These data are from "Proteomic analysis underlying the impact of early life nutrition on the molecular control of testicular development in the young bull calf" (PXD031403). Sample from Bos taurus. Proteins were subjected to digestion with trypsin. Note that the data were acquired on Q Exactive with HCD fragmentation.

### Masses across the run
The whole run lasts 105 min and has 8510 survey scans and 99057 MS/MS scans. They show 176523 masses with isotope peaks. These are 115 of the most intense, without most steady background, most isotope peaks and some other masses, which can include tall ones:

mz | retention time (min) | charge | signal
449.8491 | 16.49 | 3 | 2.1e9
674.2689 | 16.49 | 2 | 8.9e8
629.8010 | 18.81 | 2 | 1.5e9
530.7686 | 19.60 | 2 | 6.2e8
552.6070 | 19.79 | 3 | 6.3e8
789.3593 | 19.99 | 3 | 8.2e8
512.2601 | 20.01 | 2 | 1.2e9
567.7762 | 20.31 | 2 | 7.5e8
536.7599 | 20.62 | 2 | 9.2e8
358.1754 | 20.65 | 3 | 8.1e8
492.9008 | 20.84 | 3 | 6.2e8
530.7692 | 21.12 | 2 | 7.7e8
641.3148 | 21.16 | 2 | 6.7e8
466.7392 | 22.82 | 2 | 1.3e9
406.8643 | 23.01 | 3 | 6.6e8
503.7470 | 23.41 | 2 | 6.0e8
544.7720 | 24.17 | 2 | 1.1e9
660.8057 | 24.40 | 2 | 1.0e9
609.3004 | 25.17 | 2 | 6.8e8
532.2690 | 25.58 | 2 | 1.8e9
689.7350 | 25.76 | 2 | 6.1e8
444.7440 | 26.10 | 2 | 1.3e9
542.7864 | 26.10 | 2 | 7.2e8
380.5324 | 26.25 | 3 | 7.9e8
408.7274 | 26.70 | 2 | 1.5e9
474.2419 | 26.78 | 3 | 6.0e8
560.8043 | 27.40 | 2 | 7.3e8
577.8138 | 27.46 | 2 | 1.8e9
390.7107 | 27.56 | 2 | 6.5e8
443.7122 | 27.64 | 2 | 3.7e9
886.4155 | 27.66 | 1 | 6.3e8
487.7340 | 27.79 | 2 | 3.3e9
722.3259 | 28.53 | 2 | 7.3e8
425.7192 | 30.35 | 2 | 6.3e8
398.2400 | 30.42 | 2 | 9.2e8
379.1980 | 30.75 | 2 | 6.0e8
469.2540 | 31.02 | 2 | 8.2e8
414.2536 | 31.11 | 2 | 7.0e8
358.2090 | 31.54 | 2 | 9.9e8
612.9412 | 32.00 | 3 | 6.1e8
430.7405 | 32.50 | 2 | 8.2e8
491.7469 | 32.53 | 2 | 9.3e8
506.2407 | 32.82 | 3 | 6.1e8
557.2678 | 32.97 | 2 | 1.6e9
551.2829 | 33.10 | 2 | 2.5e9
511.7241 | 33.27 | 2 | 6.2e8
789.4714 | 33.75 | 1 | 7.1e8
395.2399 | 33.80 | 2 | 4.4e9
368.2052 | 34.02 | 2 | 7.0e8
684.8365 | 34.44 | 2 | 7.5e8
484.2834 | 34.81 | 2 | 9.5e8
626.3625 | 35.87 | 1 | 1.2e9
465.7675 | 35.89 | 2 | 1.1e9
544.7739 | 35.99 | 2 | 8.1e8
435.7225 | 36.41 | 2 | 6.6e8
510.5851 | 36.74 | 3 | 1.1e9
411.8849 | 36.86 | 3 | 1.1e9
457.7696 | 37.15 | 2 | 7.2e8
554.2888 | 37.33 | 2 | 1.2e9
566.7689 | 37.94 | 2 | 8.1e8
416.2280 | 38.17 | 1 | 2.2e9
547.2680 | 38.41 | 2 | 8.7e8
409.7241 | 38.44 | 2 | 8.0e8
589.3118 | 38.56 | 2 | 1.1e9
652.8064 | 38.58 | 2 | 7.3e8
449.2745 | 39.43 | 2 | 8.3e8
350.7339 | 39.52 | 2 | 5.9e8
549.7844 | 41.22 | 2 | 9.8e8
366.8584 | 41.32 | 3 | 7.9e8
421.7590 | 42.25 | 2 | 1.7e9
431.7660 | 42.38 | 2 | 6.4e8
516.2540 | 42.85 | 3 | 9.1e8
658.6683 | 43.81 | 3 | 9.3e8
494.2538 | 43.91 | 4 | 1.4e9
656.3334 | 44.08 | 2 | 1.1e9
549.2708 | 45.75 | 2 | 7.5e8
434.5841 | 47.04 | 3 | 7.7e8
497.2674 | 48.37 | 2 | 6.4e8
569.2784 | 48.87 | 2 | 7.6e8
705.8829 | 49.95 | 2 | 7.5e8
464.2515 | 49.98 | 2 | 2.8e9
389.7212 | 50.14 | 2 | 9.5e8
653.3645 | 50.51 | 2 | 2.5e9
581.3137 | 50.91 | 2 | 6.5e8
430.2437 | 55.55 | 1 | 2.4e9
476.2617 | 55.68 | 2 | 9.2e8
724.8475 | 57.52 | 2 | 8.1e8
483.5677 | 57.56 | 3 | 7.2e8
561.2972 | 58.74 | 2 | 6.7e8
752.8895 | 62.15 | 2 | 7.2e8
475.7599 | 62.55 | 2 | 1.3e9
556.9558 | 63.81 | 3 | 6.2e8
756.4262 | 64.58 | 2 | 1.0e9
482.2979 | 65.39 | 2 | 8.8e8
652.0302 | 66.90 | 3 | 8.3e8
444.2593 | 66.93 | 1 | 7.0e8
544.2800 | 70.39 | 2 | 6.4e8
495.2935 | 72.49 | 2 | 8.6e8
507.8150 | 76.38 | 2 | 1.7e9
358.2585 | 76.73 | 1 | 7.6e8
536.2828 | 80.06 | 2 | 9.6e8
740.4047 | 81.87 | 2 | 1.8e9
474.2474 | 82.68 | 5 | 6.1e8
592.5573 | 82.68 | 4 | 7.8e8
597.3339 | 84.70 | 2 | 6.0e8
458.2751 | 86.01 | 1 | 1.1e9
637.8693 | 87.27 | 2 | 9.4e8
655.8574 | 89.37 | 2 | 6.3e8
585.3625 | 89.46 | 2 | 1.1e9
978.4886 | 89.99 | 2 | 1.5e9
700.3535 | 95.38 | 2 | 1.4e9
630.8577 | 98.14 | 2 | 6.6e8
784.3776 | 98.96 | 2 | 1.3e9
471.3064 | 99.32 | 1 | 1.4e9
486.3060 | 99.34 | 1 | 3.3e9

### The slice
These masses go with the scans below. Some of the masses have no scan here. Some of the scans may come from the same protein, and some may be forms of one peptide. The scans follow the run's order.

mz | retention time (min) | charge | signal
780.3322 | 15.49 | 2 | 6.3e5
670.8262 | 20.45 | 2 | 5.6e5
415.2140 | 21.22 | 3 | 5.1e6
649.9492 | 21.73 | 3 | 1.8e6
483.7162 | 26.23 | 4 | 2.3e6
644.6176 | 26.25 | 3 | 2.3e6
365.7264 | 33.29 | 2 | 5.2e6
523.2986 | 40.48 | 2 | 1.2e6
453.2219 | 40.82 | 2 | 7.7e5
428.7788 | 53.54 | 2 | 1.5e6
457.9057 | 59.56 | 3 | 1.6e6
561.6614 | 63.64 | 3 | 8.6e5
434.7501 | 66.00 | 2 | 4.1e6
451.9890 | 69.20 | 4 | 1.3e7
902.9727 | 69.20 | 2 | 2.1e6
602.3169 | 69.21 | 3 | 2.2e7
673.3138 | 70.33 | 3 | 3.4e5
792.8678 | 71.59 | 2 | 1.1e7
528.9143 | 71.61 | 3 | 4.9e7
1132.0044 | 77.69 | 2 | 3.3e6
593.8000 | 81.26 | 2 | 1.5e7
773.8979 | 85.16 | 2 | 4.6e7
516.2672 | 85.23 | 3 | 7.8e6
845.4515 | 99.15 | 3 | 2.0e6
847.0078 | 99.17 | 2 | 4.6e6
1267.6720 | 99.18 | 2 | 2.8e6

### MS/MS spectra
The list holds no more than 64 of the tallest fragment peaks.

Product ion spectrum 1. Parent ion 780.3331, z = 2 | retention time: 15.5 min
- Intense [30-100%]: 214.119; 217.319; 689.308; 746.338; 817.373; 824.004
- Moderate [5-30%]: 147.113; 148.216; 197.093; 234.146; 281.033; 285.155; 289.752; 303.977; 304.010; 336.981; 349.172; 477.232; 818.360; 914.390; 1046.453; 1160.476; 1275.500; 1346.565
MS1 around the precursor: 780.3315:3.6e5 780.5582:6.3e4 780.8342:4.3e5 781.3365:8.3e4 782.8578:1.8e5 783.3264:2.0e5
Annotated peaks: 147.113 is y1, 197.093 is b2-NH3, 214.119 is b2, 234.146 is y2, 285.155 is b3, 349.172 is y3, 477.232 is y4, 689.308 is y6, 746.338 is y7, 817.373 is y8, 914.390 is y9-H2O, 1046.453 is y10, 1160.476 is y11, 1275.500 is y12, 1346.565 is y13
Possible identities:
  VNADNNN[Deamidated]AGPDQDSK: 0.45
  VNADNN[Deamidated]NAGPDQDSK: 0.40
  VNADN[Deamidated]NNAGPDQDSK: 0.10

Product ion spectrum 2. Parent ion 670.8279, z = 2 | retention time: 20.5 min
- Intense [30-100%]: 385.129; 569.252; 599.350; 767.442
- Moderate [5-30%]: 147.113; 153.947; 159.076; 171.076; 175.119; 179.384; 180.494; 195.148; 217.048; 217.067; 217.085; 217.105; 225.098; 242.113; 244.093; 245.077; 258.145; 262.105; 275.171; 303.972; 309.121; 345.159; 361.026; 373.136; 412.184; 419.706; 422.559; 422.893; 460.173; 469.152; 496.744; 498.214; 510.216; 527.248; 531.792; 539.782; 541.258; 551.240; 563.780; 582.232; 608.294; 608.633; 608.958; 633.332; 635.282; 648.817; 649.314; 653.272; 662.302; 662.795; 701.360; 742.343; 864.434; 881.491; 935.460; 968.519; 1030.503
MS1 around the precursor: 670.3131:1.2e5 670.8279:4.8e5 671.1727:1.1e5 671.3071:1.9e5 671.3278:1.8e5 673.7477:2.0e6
Annotated peaks: 147.113 is y1, 217.085 is a2, 245.077 is b2, 258.145 is y2-NH3, 275.171 is y2, 373.136 is b3, 460.173 is b4, 539.782 is y10-H2O 2+, 599.350 is y5, 767.442 is y7, 881.491 is y8, 968.519 is y9
Possible identities:
  DEQSNPAPQVQK: 0.99

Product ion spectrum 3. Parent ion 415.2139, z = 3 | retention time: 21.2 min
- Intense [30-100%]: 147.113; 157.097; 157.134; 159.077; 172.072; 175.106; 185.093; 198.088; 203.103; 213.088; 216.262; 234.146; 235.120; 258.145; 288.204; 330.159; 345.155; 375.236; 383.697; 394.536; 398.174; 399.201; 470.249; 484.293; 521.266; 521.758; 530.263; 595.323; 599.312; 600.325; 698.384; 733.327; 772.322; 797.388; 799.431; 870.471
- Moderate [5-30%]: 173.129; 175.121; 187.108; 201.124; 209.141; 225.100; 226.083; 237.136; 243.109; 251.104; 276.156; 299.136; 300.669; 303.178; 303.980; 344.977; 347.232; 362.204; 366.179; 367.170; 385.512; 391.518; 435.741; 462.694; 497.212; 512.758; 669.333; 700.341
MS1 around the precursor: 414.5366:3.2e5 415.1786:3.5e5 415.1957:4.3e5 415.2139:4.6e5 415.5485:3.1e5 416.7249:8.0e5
Annotated peaks: 147.113 is y1, 175.106 is a2, 185.093 is b2-H2O, 203.103 is b2, 234.146 is y2, 243.109 is internal-GNA, 347.232 is y3, 366.179 is internal-DHL, 435.741 is y8 2+, 484.293 is y4, 512.758 is y10-NH3 2+, 521.266 is y10 2+, 599.312 is y5, 698.384 is y6, 799.431 is y7, 870.471 is y8
Possible identities:
  TTGNATVDHLSK: 0.99

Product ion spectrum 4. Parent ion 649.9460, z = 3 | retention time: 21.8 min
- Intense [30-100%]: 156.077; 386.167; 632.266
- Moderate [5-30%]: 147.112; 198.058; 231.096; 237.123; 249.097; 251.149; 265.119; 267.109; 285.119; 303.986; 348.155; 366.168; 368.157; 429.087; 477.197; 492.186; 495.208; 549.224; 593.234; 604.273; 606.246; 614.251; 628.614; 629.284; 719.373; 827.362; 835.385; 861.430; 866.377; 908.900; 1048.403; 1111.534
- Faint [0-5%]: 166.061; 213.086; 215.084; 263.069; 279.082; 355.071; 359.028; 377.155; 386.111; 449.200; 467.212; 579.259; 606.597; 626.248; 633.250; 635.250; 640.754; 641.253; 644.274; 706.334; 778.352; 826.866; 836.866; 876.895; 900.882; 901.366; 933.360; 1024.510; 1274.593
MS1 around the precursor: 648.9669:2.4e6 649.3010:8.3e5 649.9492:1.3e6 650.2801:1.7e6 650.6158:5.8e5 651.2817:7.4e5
Annotated peaks: 147.112 is y1, 215.084 is b2-CH4SO, 279.082 is b2, 628.614 is prec-CH4SO 3+, 629.284 is y10-NH3 2+, 644.274 is prec-NH3 3+, 706.334 is y11 2+, 778.352 is y13 2+, 826.866 is y14-NH3 2+, 827.362 is y14-NH3 2+ M+1, 835.385 is y14 2+, 861.430 is y7, 876.895 is y15-CH4SO 2+, 901.366 is b15 2+, 908.900 is y15 2+, 1024.510 is y8, 1111.534 is y9, 1274.593 is y10
Possible identities:
  MM[Oxidation]NGSHYSYSENRVEK: 0.70
  M[Oxidation]MNGSHYSYSENRVEK: 0.20

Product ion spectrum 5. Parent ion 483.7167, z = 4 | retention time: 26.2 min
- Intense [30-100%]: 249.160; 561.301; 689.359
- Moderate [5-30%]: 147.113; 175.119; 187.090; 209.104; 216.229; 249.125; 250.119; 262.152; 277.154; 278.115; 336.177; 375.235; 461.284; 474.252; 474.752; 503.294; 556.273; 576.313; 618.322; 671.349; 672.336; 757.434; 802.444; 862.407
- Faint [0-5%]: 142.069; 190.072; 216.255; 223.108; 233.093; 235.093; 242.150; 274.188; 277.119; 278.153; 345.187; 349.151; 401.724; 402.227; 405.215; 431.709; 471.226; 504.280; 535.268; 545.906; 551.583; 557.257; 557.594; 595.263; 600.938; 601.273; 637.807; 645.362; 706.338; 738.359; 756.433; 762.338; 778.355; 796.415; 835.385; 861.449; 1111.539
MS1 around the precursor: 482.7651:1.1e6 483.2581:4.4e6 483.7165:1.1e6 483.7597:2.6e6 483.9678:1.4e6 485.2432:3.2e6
Annotated peaks: 147.113 is y1, 235.093 is a2, 471.226 is y11 3+, 556.273 is y9 2+, 557.257 is y14 3+, 557.594 is y14 3+ M+1, 600.938 is y15 3+, 601.273 is y15 3+ M+1, 637.807 is y10 2+, 645.362 is y5, 706.338 is y11 2+, 778.355 is y13 2+, 835.385 is y14 2+, 861.449 is y7, 1111.539 is y9
Possible identities:
  MMNGSHYSYSENRVEK: 0.90

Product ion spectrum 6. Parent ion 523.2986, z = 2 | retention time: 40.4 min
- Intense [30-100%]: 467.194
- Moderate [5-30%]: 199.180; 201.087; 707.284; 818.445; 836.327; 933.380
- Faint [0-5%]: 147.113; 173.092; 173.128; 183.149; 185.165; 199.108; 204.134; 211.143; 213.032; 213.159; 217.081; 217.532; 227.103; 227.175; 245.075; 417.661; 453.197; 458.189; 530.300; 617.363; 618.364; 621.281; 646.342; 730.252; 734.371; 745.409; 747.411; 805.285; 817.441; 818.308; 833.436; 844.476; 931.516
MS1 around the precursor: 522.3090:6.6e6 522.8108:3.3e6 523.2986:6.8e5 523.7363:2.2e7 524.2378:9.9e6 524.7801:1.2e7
Annotated peaks: 147.113 is y1, 185.165 is a2, 204.134 is y2, 213.159 is b2, 621.281 is y7, 734.371 is y8, 833.436 is y9
Possible identities:
  IVVLGDGTSGK: 0.90

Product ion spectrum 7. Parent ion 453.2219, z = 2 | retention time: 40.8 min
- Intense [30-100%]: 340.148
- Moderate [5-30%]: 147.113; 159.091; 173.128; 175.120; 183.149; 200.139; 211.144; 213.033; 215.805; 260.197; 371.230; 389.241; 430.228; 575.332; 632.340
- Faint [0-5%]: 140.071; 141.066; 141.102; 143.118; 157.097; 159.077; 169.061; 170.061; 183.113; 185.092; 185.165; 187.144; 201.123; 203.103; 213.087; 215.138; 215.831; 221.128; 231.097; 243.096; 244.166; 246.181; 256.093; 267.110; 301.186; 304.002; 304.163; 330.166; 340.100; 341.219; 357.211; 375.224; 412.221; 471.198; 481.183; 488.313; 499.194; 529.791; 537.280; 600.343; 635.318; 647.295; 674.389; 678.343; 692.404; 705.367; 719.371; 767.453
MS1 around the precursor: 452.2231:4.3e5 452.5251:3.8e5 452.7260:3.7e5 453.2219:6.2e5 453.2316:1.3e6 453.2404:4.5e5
Annotated peaks: 147.113 is y1, 159.077 is a2, 159.091 is imm(W), 169.061 is b2-H2O, 256.093 is b3-H2O, 260.197 is y2, 371.230 is y3-H2O, 389.241 is y3, 499.194 is b5-H2O, 632.340 is y5, 719.371 is y6
Possible identities:
  EGSGWELK: 0.98

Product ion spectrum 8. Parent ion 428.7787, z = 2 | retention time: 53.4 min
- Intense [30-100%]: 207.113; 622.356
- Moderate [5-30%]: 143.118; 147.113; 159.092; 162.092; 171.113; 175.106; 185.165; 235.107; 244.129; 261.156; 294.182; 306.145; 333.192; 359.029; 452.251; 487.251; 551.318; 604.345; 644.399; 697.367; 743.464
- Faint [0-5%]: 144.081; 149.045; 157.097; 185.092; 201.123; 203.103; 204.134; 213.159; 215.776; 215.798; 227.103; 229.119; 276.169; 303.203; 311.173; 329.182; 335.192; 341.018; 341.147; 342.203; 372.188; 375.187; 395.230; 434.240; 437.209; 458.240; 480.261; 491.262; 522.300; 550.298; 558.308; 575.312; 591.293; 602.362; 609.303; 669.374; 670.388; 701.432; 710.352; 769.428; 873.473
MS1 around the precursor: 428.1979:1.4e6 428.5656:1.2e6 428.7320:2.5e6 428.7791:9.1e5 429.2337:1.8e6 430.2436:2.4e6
Annotated peaks: 147.113 is y1, 185.165 is a2, 204.134 is y2, 213.159 is b2, 303.203 is y3, 342.203 is b3, 644.399 is y6, 743.464 is y7
Possible identities:
  IVEVLVGK: 0.90

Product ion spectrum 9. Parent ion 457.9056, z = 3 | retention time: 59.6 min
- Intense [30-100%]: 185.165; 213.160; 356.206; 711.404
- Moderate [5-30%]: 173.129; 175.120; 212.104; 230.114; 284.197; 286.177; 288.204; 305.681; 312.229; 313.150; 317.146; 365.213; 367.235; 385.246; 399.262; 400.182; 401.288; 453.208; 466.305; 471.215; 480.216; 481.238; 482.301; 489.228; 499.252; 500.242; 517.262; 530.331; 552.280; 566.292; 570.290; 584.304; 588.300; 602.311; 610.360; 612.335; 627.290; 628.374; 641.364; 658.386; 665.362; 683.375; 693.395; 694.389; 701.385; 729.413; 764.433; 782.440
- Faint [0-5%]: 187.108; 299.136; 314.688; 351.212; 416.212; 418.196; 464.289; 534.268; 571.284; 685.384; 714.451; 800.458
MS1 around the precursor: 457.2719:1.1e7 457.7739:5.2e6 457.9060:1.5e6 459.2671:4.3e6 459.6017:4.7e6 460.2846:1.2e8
Annotated peaks: 175.120 is y1, 288.204 is y2, 401.288 is y3, 480.216 is b5, 530.331 is y4, 627.290 is b6, 641.364 is y5-NH3, 658.386 is y5
Possible identities:
  GAHVDFSQELIR: 0.90

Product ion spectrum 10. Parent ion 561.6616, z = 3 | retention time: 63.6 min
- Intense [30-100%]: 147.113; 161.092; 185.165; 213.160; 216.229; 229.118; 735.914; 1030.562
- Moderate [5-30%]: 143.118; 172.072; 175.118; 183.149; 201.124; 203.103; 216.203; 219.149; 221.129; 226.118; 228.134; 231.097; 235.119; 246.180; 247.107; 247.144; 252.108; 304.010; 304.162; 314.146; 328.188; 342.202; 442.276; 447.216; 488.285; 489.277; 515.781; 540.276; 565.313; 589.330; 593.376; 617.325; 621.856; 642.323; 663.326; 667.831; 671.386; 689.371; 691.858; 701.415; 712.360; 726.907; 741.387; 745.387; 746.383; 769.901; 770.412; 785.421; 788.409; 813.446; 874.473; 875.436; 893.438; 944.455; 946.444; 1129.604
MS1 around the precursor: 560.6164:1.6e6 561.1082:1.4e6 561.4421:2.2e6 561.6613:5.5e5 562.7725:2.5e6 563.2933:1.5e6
Compared with scan 8, this peptide measures about 826.42 Da heavier. The peaks in common include that scan's b2, b3 and y1. Shifted by that mass: scan 8's y2 to 1030.562 (y9 here), y3 to 1129.604 (y10 here).
Annotated peaks: 147.113 is y1, 185.165 is a2, 213.160 is b2, 246.180 is y2, 328.188 is internal-VEV, 342.202 is b3, 515.781 is y9 2+, 565.313 is y10 2+, 621.856 is y11 2+, 671.386 is y12 2+, 726.907 is y13-H2O 2+, 735.914 is y13 2+, 770.412 is y7-H2O, 788.409 is y7, 1030.562 is y9, 1129.604 is y10
Possible identities:
  IVEVLVGK[Carbamidomethyl]EVADQVK: 0.70

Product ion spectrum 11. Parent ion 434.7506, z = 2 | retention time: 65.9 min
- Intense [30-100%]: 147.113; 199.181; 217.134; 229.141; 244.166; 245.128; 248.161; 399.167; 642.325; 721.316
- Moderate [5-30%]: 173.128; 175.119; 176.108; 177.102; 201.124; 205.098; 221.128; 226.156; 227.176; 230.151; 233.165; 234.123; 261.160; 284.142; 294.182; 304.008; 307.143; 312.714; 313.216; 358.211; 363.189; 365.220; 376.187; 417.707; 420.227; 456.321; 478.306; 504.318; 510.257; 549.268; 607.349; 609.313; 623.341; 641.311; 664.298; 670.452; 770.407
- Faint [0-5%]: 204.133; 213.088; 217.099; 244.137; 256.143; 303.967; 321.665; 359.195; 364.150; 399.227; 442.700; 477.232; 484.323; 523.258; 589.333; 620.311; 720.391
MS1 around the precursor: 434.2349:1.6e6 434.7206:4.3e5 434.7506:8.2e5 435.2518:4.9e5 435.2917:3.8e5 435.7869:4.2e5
Annotated peaks: 147.113 is y1, 199.181 is a2, 226.156 is y2-H2O, 227.176 is b2, 244.166 is y2, 321.665 is y5 2+, 359.195 is y3, 399.167 is internal-PWD, 642.325 is y5
Possible identities:
  LLPWDPK: 0.30

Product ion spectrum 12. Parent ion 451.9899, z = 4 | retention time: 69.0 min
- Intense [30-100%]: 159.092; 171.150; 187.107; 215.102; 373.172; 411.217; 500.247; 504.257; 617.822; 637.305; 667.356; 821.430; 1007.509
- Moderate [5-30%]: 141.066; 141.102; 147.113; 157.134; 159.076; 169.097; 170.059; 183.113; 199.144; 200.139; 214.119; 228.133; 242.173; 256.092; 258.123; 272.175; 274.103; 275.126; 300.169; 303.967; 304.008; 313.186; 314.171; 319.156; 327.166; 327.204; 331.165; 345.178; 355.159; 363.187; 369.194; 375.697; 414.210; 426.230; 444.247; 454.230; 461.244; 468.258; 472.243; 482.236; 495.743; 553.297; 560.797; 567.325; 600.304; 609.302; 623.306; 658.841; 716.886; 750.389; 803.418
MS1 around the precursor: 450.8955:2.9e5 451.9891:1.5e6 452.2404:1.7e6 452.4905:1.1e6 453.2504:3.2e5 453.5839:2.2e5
Annotated peaks: 141.066 is b2-H2O, 147.113 is y1, 159.076 is b2, 159.092 is imm(W), 171.150 is internal-VV-CO, 187.107 is internal-DV-CO, 199.144 is internal-VV, 200.139 is internal-NL-CO, 214.119 is internal-VN, 215.102 is internal-DV, 228.133 is internal-NL, 256.092 is b3-H2O, 258.123 is internal-WA, 272.175 is internal-LW-CO, 274.103 is b3, 275.126 is internal-HH, 300.169 is internal-LW, 313.186 is internal-VVN, 314.171 is internal-DVV, 319.156 is y5 2+, 327.204 is internal-VNL, 345.178 is y3-H2O, 355.159 is b4-H2O, 363.187 is y3, 373.172 is b4, 375.697 is y6 2+, 411.217 is y7 2+, 414.210 is internal-NLW, 444.247 is a5, 454.230 is b5-H2O, 472.243 is b5, 482.236 is y4-H2O, 495.743 is y8-NH3 2+, 500.247 is y4, 504.257 is y8 2+, 553.297 is b6-H2O, 560.797 is y9 2+, 609.302 is y10-NH3 2+, 617.822 is y10 2+, 637.305 is y5, 658.841 is y11-NH3 2+, 667.356 is y11 2+, 716.886 is y12 2+, 750.389 is y6, 803.418 is y7-H2O, 821.430 is y7, 1007.509 is y8
Possible identities:
  GTDVVVNLWALHHSEK: 0.99

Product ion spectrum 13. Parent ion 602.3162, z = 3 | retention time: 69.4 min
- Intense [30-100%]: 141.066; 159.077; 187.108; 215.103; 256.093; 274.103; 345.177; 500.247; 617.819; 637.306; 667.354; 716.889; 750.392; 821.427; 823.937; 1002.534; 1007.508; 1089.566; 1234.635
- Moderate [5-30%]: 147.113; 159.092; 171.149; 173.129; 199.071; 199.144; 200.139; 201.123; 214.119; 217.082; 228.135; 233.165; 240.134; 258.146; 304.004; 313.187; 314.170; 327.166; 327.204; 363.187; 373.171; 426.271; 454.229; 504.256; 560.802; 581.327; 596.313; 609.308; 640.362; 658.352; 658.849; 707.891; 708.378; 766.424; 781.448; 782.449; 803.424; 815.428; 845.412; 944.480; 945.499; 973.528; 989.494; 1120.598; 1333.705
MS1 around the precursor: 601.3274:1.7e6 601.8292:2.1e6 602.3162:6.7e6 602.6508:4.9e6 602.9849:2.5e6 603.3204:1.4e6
The same neutral mass as scan 12, at another charge and at about the same time. The peaks in common include that scan's y6, y7, y8, y8 2+, y9 2+, y10 2+, y11 2+ and y12 2+.
Annotated peaks: 141.066 is b2-H2O, 147.113 is y1, 159.077 is b2, 159.092 is imm(W), 171.149 is internal-VV-CO, 187.108 is internal-DV-CO, 199.071 is internal-TD-H2O, 199.144 is internal-VV, 200.139 is internal-NL-CO, 214.119 is internal-VN, 215.103 is internal-DV, 217.082 is internal-TD, 228.135 is internal-NL, 256.093 is b3-H2O, 258.146 is y2-H2O, 274.103 is b3, 313.187 is internal-VVN, 314.170 is internal-DVV, 327.204 is internal-VNL, 345.177 is y3-H2O, 363.187 is y3, 373.171 is b4, 426.271 is internal-VVNL, 454.229 is b5-H2O, 500.247 is y4, 504.256 is y8 2+, 560.802 is y9 2+, 596.313 is prec-H2O 3+, 609.308 is y10-NH3 2+, 617.819 is y10 2+, 637.306 is y5, 658.352 is y11-H2O 2+, 658.849 is y11-H2O 2+ M+1, 667.354 is y11 2+, 707.891 is y12-H2O 2+, 708.378 is y12-NH3 2+, 716.889 is y12 2+, 750.392 is y6, 766.424 is y13 2+, 803.424 is y7-H2O, 815.428 is y14-NH3 2+, 821.427 is y7, 823.937 is y14 2+, 989.494 is y8-H2O, 1007.508 is y8, 1120.598 is y9, 1234.635 is y10, 1333.705 is y11
Possible identities:
  GTDVVVNLWALHHSEK: 0.99

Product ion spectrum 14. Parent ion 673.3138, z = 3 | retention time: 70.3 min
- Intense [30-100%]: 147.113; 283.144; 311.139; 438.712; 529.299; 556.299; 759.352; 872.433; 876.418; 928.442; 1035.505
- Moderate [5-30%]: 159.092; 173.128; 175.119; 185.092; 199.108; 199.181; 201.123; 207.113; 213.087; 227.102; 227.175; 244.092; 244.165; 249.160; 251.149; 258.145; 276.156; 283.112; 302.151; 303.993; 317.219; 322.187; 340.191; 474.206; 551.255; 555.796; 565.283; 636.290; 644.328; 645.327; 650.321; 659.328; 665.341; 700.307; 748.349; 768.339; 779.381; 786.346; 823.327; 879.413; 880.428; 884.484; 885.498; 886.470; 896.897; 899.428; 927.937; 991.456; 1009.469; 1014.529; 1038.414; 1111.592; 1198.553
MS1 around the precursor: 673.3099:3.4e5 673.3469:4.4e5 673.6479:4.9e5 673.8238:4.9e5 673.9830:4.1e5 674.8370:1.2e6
Annotated peaks: 175.119 is y1, 322.187 is y2, 438.712 is y7 2+, 551.255 is y4, 650.321 is y5, 768.339 is b7-H2O, 779.381 is y6, 786.346 is b7, 876.418 is y7, 899.428 is b8, 991.456 is y8, 1009.469 is b9-H2O
Possible identities:
  GLHEFDSLQDPEVNDFR: 0.99
Probably co-isolated: FYYIDDPDGLK (2+), giving 147.113 is y1, 311.139 is b2, 317.219 is y3, 529.299 is y5, 644.328 is y6, 759.352 is y7, 872.433 is y8, 1198.553 is y10

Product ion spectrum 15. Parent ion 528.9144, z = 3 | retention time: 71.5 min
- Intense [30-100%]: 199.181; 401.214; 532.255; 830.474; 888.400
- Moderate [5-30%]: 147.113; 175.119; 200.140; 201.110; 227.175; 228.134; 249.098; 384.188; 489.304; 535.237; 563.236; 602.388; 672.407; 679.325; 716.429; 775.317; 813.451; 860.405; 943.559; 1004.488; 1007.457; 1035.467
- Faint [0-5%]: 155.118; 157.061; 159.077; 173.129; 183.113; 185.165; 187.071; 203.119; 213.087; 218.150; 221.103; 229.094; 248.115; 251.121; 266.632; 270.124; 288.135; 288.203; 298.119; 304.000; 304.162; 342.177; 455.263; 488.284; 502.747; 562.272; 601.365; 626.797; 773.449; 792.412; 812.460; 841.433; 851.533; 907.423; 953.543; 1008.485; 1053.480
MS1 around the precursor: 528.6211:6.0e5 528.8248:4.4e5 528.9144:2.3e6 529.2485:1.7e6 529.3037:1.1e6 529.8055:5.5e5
Annotated peaks: 175.119 is y1, 201.110 is y3 2+, 213.087 is internal-PD, 266.632 is y4 2+, 288.135 is a2, 298.119 is b2-H2O, 304.162 is y2, 384.188 is y3-NH3, 401.214 is y3, 502.747 is y8 2+, 532.255 is y4, 562.272 is y9-H2O 2+, 563.236 is b4-H2O, 626.797 is y10-NH3 2+, 679.325 is y5, 775.317 is b6-H2O, 792.412 is y6, 888.400 is b7-H2O, 1004.488 is y8, 1035.467 is b8-H2O, 1053.480 is b8
Possible identities:
  EWQHPDLFMPER: 0.99
Probably co-isolated: NLGTALAELR (2+), giving 228.134 is b2, 288.203 is y2, 488.284 is y4, 601.365 is y5, 672.407 is y6, 773.449 is y7, 830.474 is y8, 943.559 is y9

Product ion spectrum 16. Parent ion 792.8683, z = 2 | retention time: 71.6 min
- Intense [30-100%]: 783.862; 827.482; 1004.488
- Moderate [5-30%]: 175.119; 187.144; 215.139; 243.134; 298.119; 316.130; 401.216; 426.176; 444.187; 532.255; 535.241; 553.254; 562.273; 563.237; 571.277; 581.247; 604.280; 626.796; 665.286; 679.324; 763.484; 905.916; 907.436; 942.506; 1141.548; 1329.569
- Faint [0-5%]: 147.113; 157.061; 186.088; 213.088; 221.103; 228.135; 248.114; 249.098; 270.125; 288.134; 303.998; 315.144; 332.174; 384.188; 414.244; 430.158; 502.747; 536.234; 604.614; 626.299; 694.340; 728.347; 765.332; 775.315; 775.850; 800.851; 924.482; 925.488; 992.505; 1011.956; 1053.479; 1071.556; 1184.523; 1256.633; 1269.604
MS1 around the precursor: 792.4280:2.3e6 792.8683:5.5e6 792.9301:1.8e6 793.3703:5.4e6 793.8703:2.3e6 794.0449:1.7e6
Same neutral mass as scan 15, in a different charge state and at about the same time. Shared peaks include that scan's b8, y1, y3, y4, y5, y8 and y8 2+.
Annotated peaks: 175.119 is y1, 213.088 is internal-PD, 288.134 is a2, 298.119 is b2-H2O, 315.144 is internal-WQ, 316.130 is b2, 384.188 is y3-NH3, 401.216 is y3, 426.176 is b3-H2O, 444.187 is b3, 502.747 is y8 2+, 532.255 is y4, 553.254 is a4, 562.273 is y9-H2O 2+, 563.237 is b4-H2O, 571.277 is y9 2+, 581.247 is b4, 604.280 is internal-PDLFM, 626.299 is y10-H2O 2+, 626.796 is y10-NH3 2+, 679.324 is y5, 728.347 is y11 2+, 775.315 is b6-H2O, 783.862 is prec-H2O 2+, 907.436 is y7, 1004.488 is y8, 1053.479 is b8, 1141.548 is y9, 1184.523 is b9, 1269.604 is y10
Possible identities:
  EWQHPDLFMPER: 0.99
Probably co-isolated: TLINAEDPPM[Oxidation]IVVR (2+), giving 215.139 is b2, 827.482 is y7, 942.506 is y8, 1071.556 is y9, 1256.633 is y11

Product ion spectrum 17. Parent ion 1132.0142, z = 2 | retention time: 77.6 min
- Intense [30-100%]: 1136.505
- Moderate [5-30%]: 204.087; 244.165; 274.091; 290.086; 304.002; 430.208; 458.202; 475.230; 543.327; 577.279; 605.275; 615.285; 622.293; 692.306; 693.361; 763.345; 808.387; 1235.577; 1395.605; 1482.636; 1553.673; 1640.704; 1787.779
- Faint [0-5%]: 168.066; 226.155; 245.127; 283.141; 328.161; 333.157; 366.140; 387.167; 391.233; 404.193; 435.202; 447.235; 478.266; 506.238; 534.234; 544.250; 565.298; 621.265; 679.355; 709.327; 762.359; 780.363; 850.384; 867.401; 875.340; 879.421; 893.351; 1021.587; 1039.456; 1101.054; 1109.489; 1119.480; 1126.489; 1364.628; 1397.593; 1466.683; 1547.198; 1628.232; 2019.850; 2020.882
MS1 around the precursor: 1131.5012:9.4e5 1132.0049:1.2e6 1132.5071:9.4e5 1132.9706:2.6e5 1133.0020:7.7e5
Annotated peaks: no ion series assigned
Possible identities: no peptide assigned

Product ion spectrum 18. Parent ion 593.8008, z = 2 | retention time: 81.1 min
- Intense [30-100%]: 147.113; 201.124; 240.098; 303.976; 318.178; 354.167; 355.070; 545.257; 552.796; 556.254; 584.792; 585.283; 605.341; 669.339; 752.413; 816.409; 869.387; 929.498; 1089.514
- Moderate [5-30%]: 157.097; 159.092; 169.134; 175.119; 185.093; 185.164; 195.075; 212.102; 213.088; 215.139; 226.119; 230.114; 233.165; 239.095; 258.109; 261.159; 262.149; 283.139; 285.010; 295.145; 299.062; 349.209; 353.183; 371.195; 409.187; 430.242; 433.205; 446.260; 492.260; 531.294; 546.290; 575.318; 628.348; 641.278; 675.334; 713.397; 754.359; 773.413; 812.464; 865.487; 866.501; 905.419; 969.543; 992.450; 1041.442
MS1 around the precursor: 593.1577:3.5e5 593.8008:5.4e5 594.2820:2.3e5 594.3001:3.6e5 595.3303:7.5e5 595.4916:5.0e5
Annotated peaks: 175.119 is y1, 230.114 is a2, 240.098 is b2-H2O, 258.109 is b2, 262.149 is y2, 353.183 is b3-H2O, 354.167 is b3-NH3, 371.195 is b3, 409.187 is y3, 492.260 is y4-CH4SO, 556.254 is y4, 584.792 is prec-H2O 2+, 585.283 is prec-NH3 2+, 605.341 is y5-CH4SO, 669.339 is y5, 752.413 is y6-CH4SO, 816.409 is y6, 929.498 is y7
Possible identities:
  QELFLFM[Oxidation]SR: 0.99
Probably co-isolated: RTGAIVDVPVGEELLGR (3+), giving 713.397 is b7, 773.413 is y7, 812.464 is b8, 969.543 is y9

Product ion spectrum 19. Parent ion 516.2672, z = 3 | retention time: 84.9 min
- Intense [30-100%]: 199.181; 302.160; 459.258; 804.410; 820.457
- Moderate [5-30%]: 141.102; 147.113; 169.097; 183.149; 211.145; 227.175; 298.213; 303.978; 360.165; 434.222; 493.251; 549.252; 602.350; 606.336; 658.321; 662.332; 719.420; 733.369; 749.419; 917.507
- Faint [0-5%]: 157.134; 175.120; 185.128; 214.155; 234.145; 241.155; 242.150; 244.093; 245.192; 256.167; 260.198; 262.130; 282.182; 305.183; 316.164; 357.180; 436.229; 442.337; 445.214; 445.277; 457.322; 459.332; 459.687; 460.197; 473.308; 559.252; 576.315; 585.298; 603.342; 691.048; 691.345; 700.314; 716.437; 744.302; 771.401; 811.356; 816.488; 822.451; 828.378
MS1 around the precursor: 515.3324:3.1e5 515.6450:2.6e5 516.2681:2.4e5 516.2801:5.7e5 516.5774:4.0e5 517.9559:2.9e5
Annotated peaks: 175.120 is y1, 214.155 is a2, 242.150 is b2, 357.180 is b3, 436.229 is y3, 493.251 is y4, 585.298 is b5, 606.336 is y5, 700.314 is b6, 719.420 is y6, 811.356 is b7-NH3, 828.378 is b7
Possible identities:
  IQDDIDQIIGFNR: 0.90

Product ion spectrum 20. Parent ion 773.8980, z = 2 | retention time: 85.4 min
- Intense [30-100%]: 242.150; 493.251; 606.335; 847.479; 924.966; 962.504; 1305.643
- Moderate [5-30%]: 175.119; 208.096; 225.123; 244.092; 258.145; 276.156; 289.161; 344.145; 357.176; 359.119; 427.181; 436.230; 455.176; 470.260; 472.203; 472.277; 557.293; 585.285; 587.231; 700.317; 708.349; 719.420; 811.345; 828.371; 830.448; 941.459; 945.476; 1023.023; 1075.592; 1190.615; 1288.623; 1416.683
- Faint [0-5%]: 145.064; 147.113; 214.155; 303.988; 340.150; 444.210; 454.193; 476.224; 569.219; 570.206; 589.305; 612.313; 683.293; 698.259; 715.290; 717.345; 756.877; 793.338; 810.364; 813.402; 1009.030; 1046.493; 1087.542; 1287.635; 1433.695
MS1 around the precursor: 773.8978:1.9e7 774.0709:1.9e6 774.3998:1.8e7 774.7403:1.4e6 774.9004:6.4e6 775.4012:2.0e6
Same neutral mass as scan 19, in a different charge state. Recurring here: scan 19's b5, b6, b7, y1, y3, y4, y5 and y6.
Annotated peaks: 175.119 is y1, 214.155 is a2, 225.123 is b2-NH3, 242.150 is b2, 244.092 is internal-QD, 289.161 is y2, 340.150 is b3-NH3, 344.145 is internal-DDI, 357.176 is b3, 359.119 is internal-QDD, 436.230 is y3, 444.210 is a4, 454.193 is b4-H2O, 455.176 is b4-NH3, 470.260 is internal-IDQI, 472.203 is b4, 476.224 is y4-NH3, 493.251 is y4, 557.293 is a5, 585.285 is b5, 589.305 is y5-NH3, 606.335 is y5, 683.293 is b6-NH3, 700.317 is b6, 708.349 is y12-H2O 2+, 719.420 is y6, 810.364 is b7-H2O, 811.345 is b7-NH3, 828.371 is b7, 830.448 is y7-NH3, 847.479 is y7, 941.459 is b8, 945.476 is y8-NH3, 962.504 is y8, 1075.592 is y9, 1190.615 is y10, 1287.635 is y11-H2O, 1288.623 is y11-NH3, 1305.643 is y11, 1416.683 is y12-NH3, 1433.695 is y12
Possible identities:
  IQDDIDQIIGFNR: 0.99

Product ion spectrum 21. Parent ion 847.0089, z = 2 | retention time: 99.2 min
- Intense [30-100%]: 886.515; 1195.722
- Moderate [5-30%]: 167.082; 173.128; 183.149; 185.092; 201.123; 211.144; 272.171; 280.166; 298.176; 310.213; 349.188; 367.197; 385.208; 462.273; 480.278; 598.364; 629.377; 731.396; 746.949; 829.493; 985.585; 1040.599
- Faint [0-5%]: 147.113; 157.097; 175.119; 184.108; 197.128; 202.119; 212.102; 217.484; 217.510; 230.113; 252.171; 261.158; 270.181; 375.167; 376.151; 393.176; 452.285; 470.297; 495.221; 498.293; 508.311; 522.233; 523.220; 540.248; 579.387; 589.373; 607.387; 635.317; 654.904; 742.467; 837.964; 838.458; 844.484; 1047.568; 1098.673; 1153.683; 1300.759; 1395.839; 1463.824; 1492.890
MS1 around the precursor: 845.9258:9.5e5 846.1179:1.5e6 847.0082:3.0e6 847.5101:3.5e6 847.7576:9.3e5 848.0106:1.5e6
Annotated peaks: 157.097 is internal-VG, 167.082 is internal-PS-H2O, 173.128 is a2, 175.119 is y1, 183.149 is internal-LP-CO, 185.092 is internal-PS, 201.123 is b2, 211.144 is internal-LP, 261.158 is internal-FL, 270.181 is a3, 272.171 is y2, 280.166 is b3-H2O, 298.176 is b3, 310.213 is internal-PLV, 367.197 is b4-H2O, 385.208 is b4, 470.297 is a5, 480.278 is b5-H2O, 498.293 is b5, 508.311 is internal-PSLPL, 598.364 is y11 2+, 629.377 is y5, 654.904 is y12 2+, 742.467 is y6, 746.949 is y14 2+, 829.493 is y7, 886.515 is y8, 985.585 is y9, 1098.673 is y10, 1195.722 is y11, 1395.839 is y13, 1492.890 is y14
Possible identities:
  SLPSLPLVGSLPFLPR: 0.99

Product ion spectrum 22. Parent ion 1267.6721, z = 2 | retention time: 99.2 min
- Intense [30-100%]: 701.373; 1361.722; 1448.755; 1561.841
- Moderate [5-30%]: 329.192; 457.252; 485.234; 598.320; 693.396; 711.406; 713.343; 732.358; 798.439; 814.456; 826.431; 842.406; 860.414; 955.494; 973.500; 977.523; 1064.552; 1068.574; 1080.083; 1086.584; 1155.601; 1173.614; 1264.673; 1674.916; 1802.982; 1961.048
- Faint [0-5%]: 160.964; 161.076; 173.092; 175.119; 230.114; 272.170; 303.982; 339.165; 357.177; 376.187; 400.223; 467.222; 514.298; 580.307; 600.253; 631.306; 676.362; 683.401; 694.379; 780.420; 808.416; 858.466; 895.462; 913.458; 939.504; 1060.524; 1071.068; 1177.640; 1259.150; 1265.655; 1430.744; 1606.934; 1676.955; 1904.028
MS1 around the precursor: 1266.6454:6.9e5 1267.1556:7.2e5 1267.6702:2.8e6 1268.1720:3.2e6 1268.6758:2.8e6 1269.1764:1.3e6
Annotated peaks: 175.119 is y1, 230.114 is internal-TQ, 272.170 is y2, 329.192 is y3, 357.177 is internal-PTGT, 376.187 is b3, 457.252 is y5, 485.234 is internal-PTGTQ, 598.320 is internal-PTGTQL, 631.306 is b6, 701.373 is y7, 732.358 is b7, 814.456 is y8, 842.406 is b8-H2O, 860.414 is b8, 955.494 is b9-H2O, 973.500 is b9, 977.523 is y9, 1064.552 is y10, 1068.574 is b10-H2O, 1071.068 is y21-H2O 2+, 1080.083 is y21 2+, 1086.584 is b10, 1155.601 is b11-H2O, 1173.614 is b11, 1177.640 is y11, 1259.150 is prec-NH3 2+, 1264.673 is y12, 1361.722 is y13, 1430.744 is y14-H2O, 1448.755 is y14, 1561.841 is y15, 1674.916 is y16, 1802.982 is y17, 1904.028 is y18, 1961.048 is y19
Possible identities:
  FLDPTGTQLISPSLSYLPFGAGPR: 0.99

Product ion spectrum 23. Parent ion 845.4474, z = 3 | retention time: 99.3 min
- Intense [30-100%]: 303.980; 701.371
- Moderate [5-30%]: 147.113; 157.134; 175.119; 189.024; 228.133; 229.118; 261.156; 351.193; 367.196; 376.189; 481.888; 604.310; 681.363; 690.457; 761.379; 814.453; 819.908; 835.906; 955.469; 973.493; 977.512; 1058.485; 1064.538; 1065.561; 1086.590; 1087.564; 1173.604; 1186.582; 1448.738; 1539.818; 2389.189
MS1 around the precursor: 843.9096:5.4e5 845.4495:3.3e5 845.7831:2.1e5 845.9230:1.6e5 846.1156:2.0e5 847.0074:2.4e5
Same neutral mass as scan 22, in a different charge state and at about the same time. Shared peaks include that scan's b10, b11, y1, y7, y8, y9, y10 and y14.
Annotated peaks: 175.119 is y1, 229.118 is internal-LD, 261.156 is b2, 351.193 is y7 2+, 376.189 is b3, 604.310 is y6, 681.363 is y13 2+, 701.371 is y7, 814.453 is y8, 955.469 is b9-H2O, 973.493 is b9, 977.512 is y9, 1064.538 is y10, 1086.590 is b10, 1173.604 is b11, 1448.738 is y14, 1539.818 is b15-H2O
Possible identities:
  FLDPTGTQLISPSLSYLPFGAGPR: 0.90

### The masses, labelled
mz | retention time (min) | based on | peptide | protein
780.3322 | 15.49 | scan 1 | VNADNNN[Deamidated]AGPDQDSK (site uncertain) | CYP17A1
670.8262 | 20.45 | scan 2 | DEQSNPAPQVQK | PIK3CD
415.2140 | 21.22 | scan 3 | TTGNATVDHLSK | RING1
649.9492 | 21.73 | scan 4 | MM[Oxidation]NGSHYSYSENRVEK (site uncertain) | PARK7
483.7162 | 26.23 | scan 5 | MMNGSHYSYSENRVEK | PARK7
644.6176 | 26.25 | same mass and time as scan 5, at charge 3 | MMNGSHYSYSENRVEK | PARK7
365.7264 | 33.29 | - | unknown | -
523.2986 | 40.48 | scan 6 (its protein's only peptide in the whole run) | IVVLGDGTSGK | RAB28 (rests on one peptide)
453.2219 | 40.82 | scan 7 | EGSGWELK | THTPA
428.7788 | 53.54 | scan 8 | IVEVLVGK | PARK7
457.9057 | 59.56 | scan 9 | GAHVDFSQELIR | ISCA2
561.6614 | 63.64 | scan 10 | IVEVLVGK[Carbamidomethyl]EVADQVK (uncertain) | PARK7, if the peptide is right
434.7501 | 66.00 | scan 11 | LLPWDPK (only a guess) | GSTZ1, if the peptide is right
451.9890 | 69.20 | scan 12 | GTDVVVNLWALHHSEK | CYP17A1
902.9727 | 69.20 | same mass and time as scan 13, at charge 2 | GTDVVVNLWALHHSEK | CYP17A1
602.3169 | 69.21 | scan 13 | GTDVVVNLWALHHSEK | CYP17A1
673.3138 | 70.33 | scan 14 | GLHEFDSLQDPEVNDFR | PIK3CD
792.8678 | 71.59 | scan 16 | EWQHPDLFMPER | CYP17A1
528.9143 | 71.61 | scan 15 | EWQHPDLFMPER | CYP17A1
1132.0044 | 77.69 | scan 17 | unknown | -
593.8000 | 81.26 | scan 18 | QELFLFM[Oxidation]SR | CYP17A1
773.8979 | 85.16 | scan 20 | IQDDIDQIIGFNR | CYP17A1
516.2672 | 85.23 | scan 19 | IQDDIDQIIGFNR | CYP17A1
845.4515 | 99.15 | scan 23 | FLDPTGTQLISPSLSYLPFGAGPR | CYP17A1
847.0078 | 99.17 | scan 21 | SLPSLPLVGSLPFLPR | CYP17A1
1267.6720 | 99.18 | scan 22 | FLDPTGTQLISPSLSYLPFGAGPR | CYP17A1

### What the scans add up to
- Scans 1, 12, 13, 15, 16, 18, 19, 20, 21, 22 and 23: 7 peptides of Steroid 17-alpha-hydroxylase/17,20 lyase (CYP17A1, P05185). These scans cover residues 30-45, 271-285, 328-340, 389-440 and 450-458 of its 509 residues.
- Scans 2 and 14: 2 peptides of Phosphatidylinositol 4,5-bisphosphate 3-kinase catalytic subunit delta isoform (PIK3CD, E1BE66). These scans cover residues 124-140 and 287-298 of its 1043 residues.
- Scans 4, 5 and 8: 2 peptides of Parkinson disease protein 7 homolog (PARK7, Q5E946). These scans cover residues 133-148 and 168-175 of its 189 residues. Scan 10 may belong here too.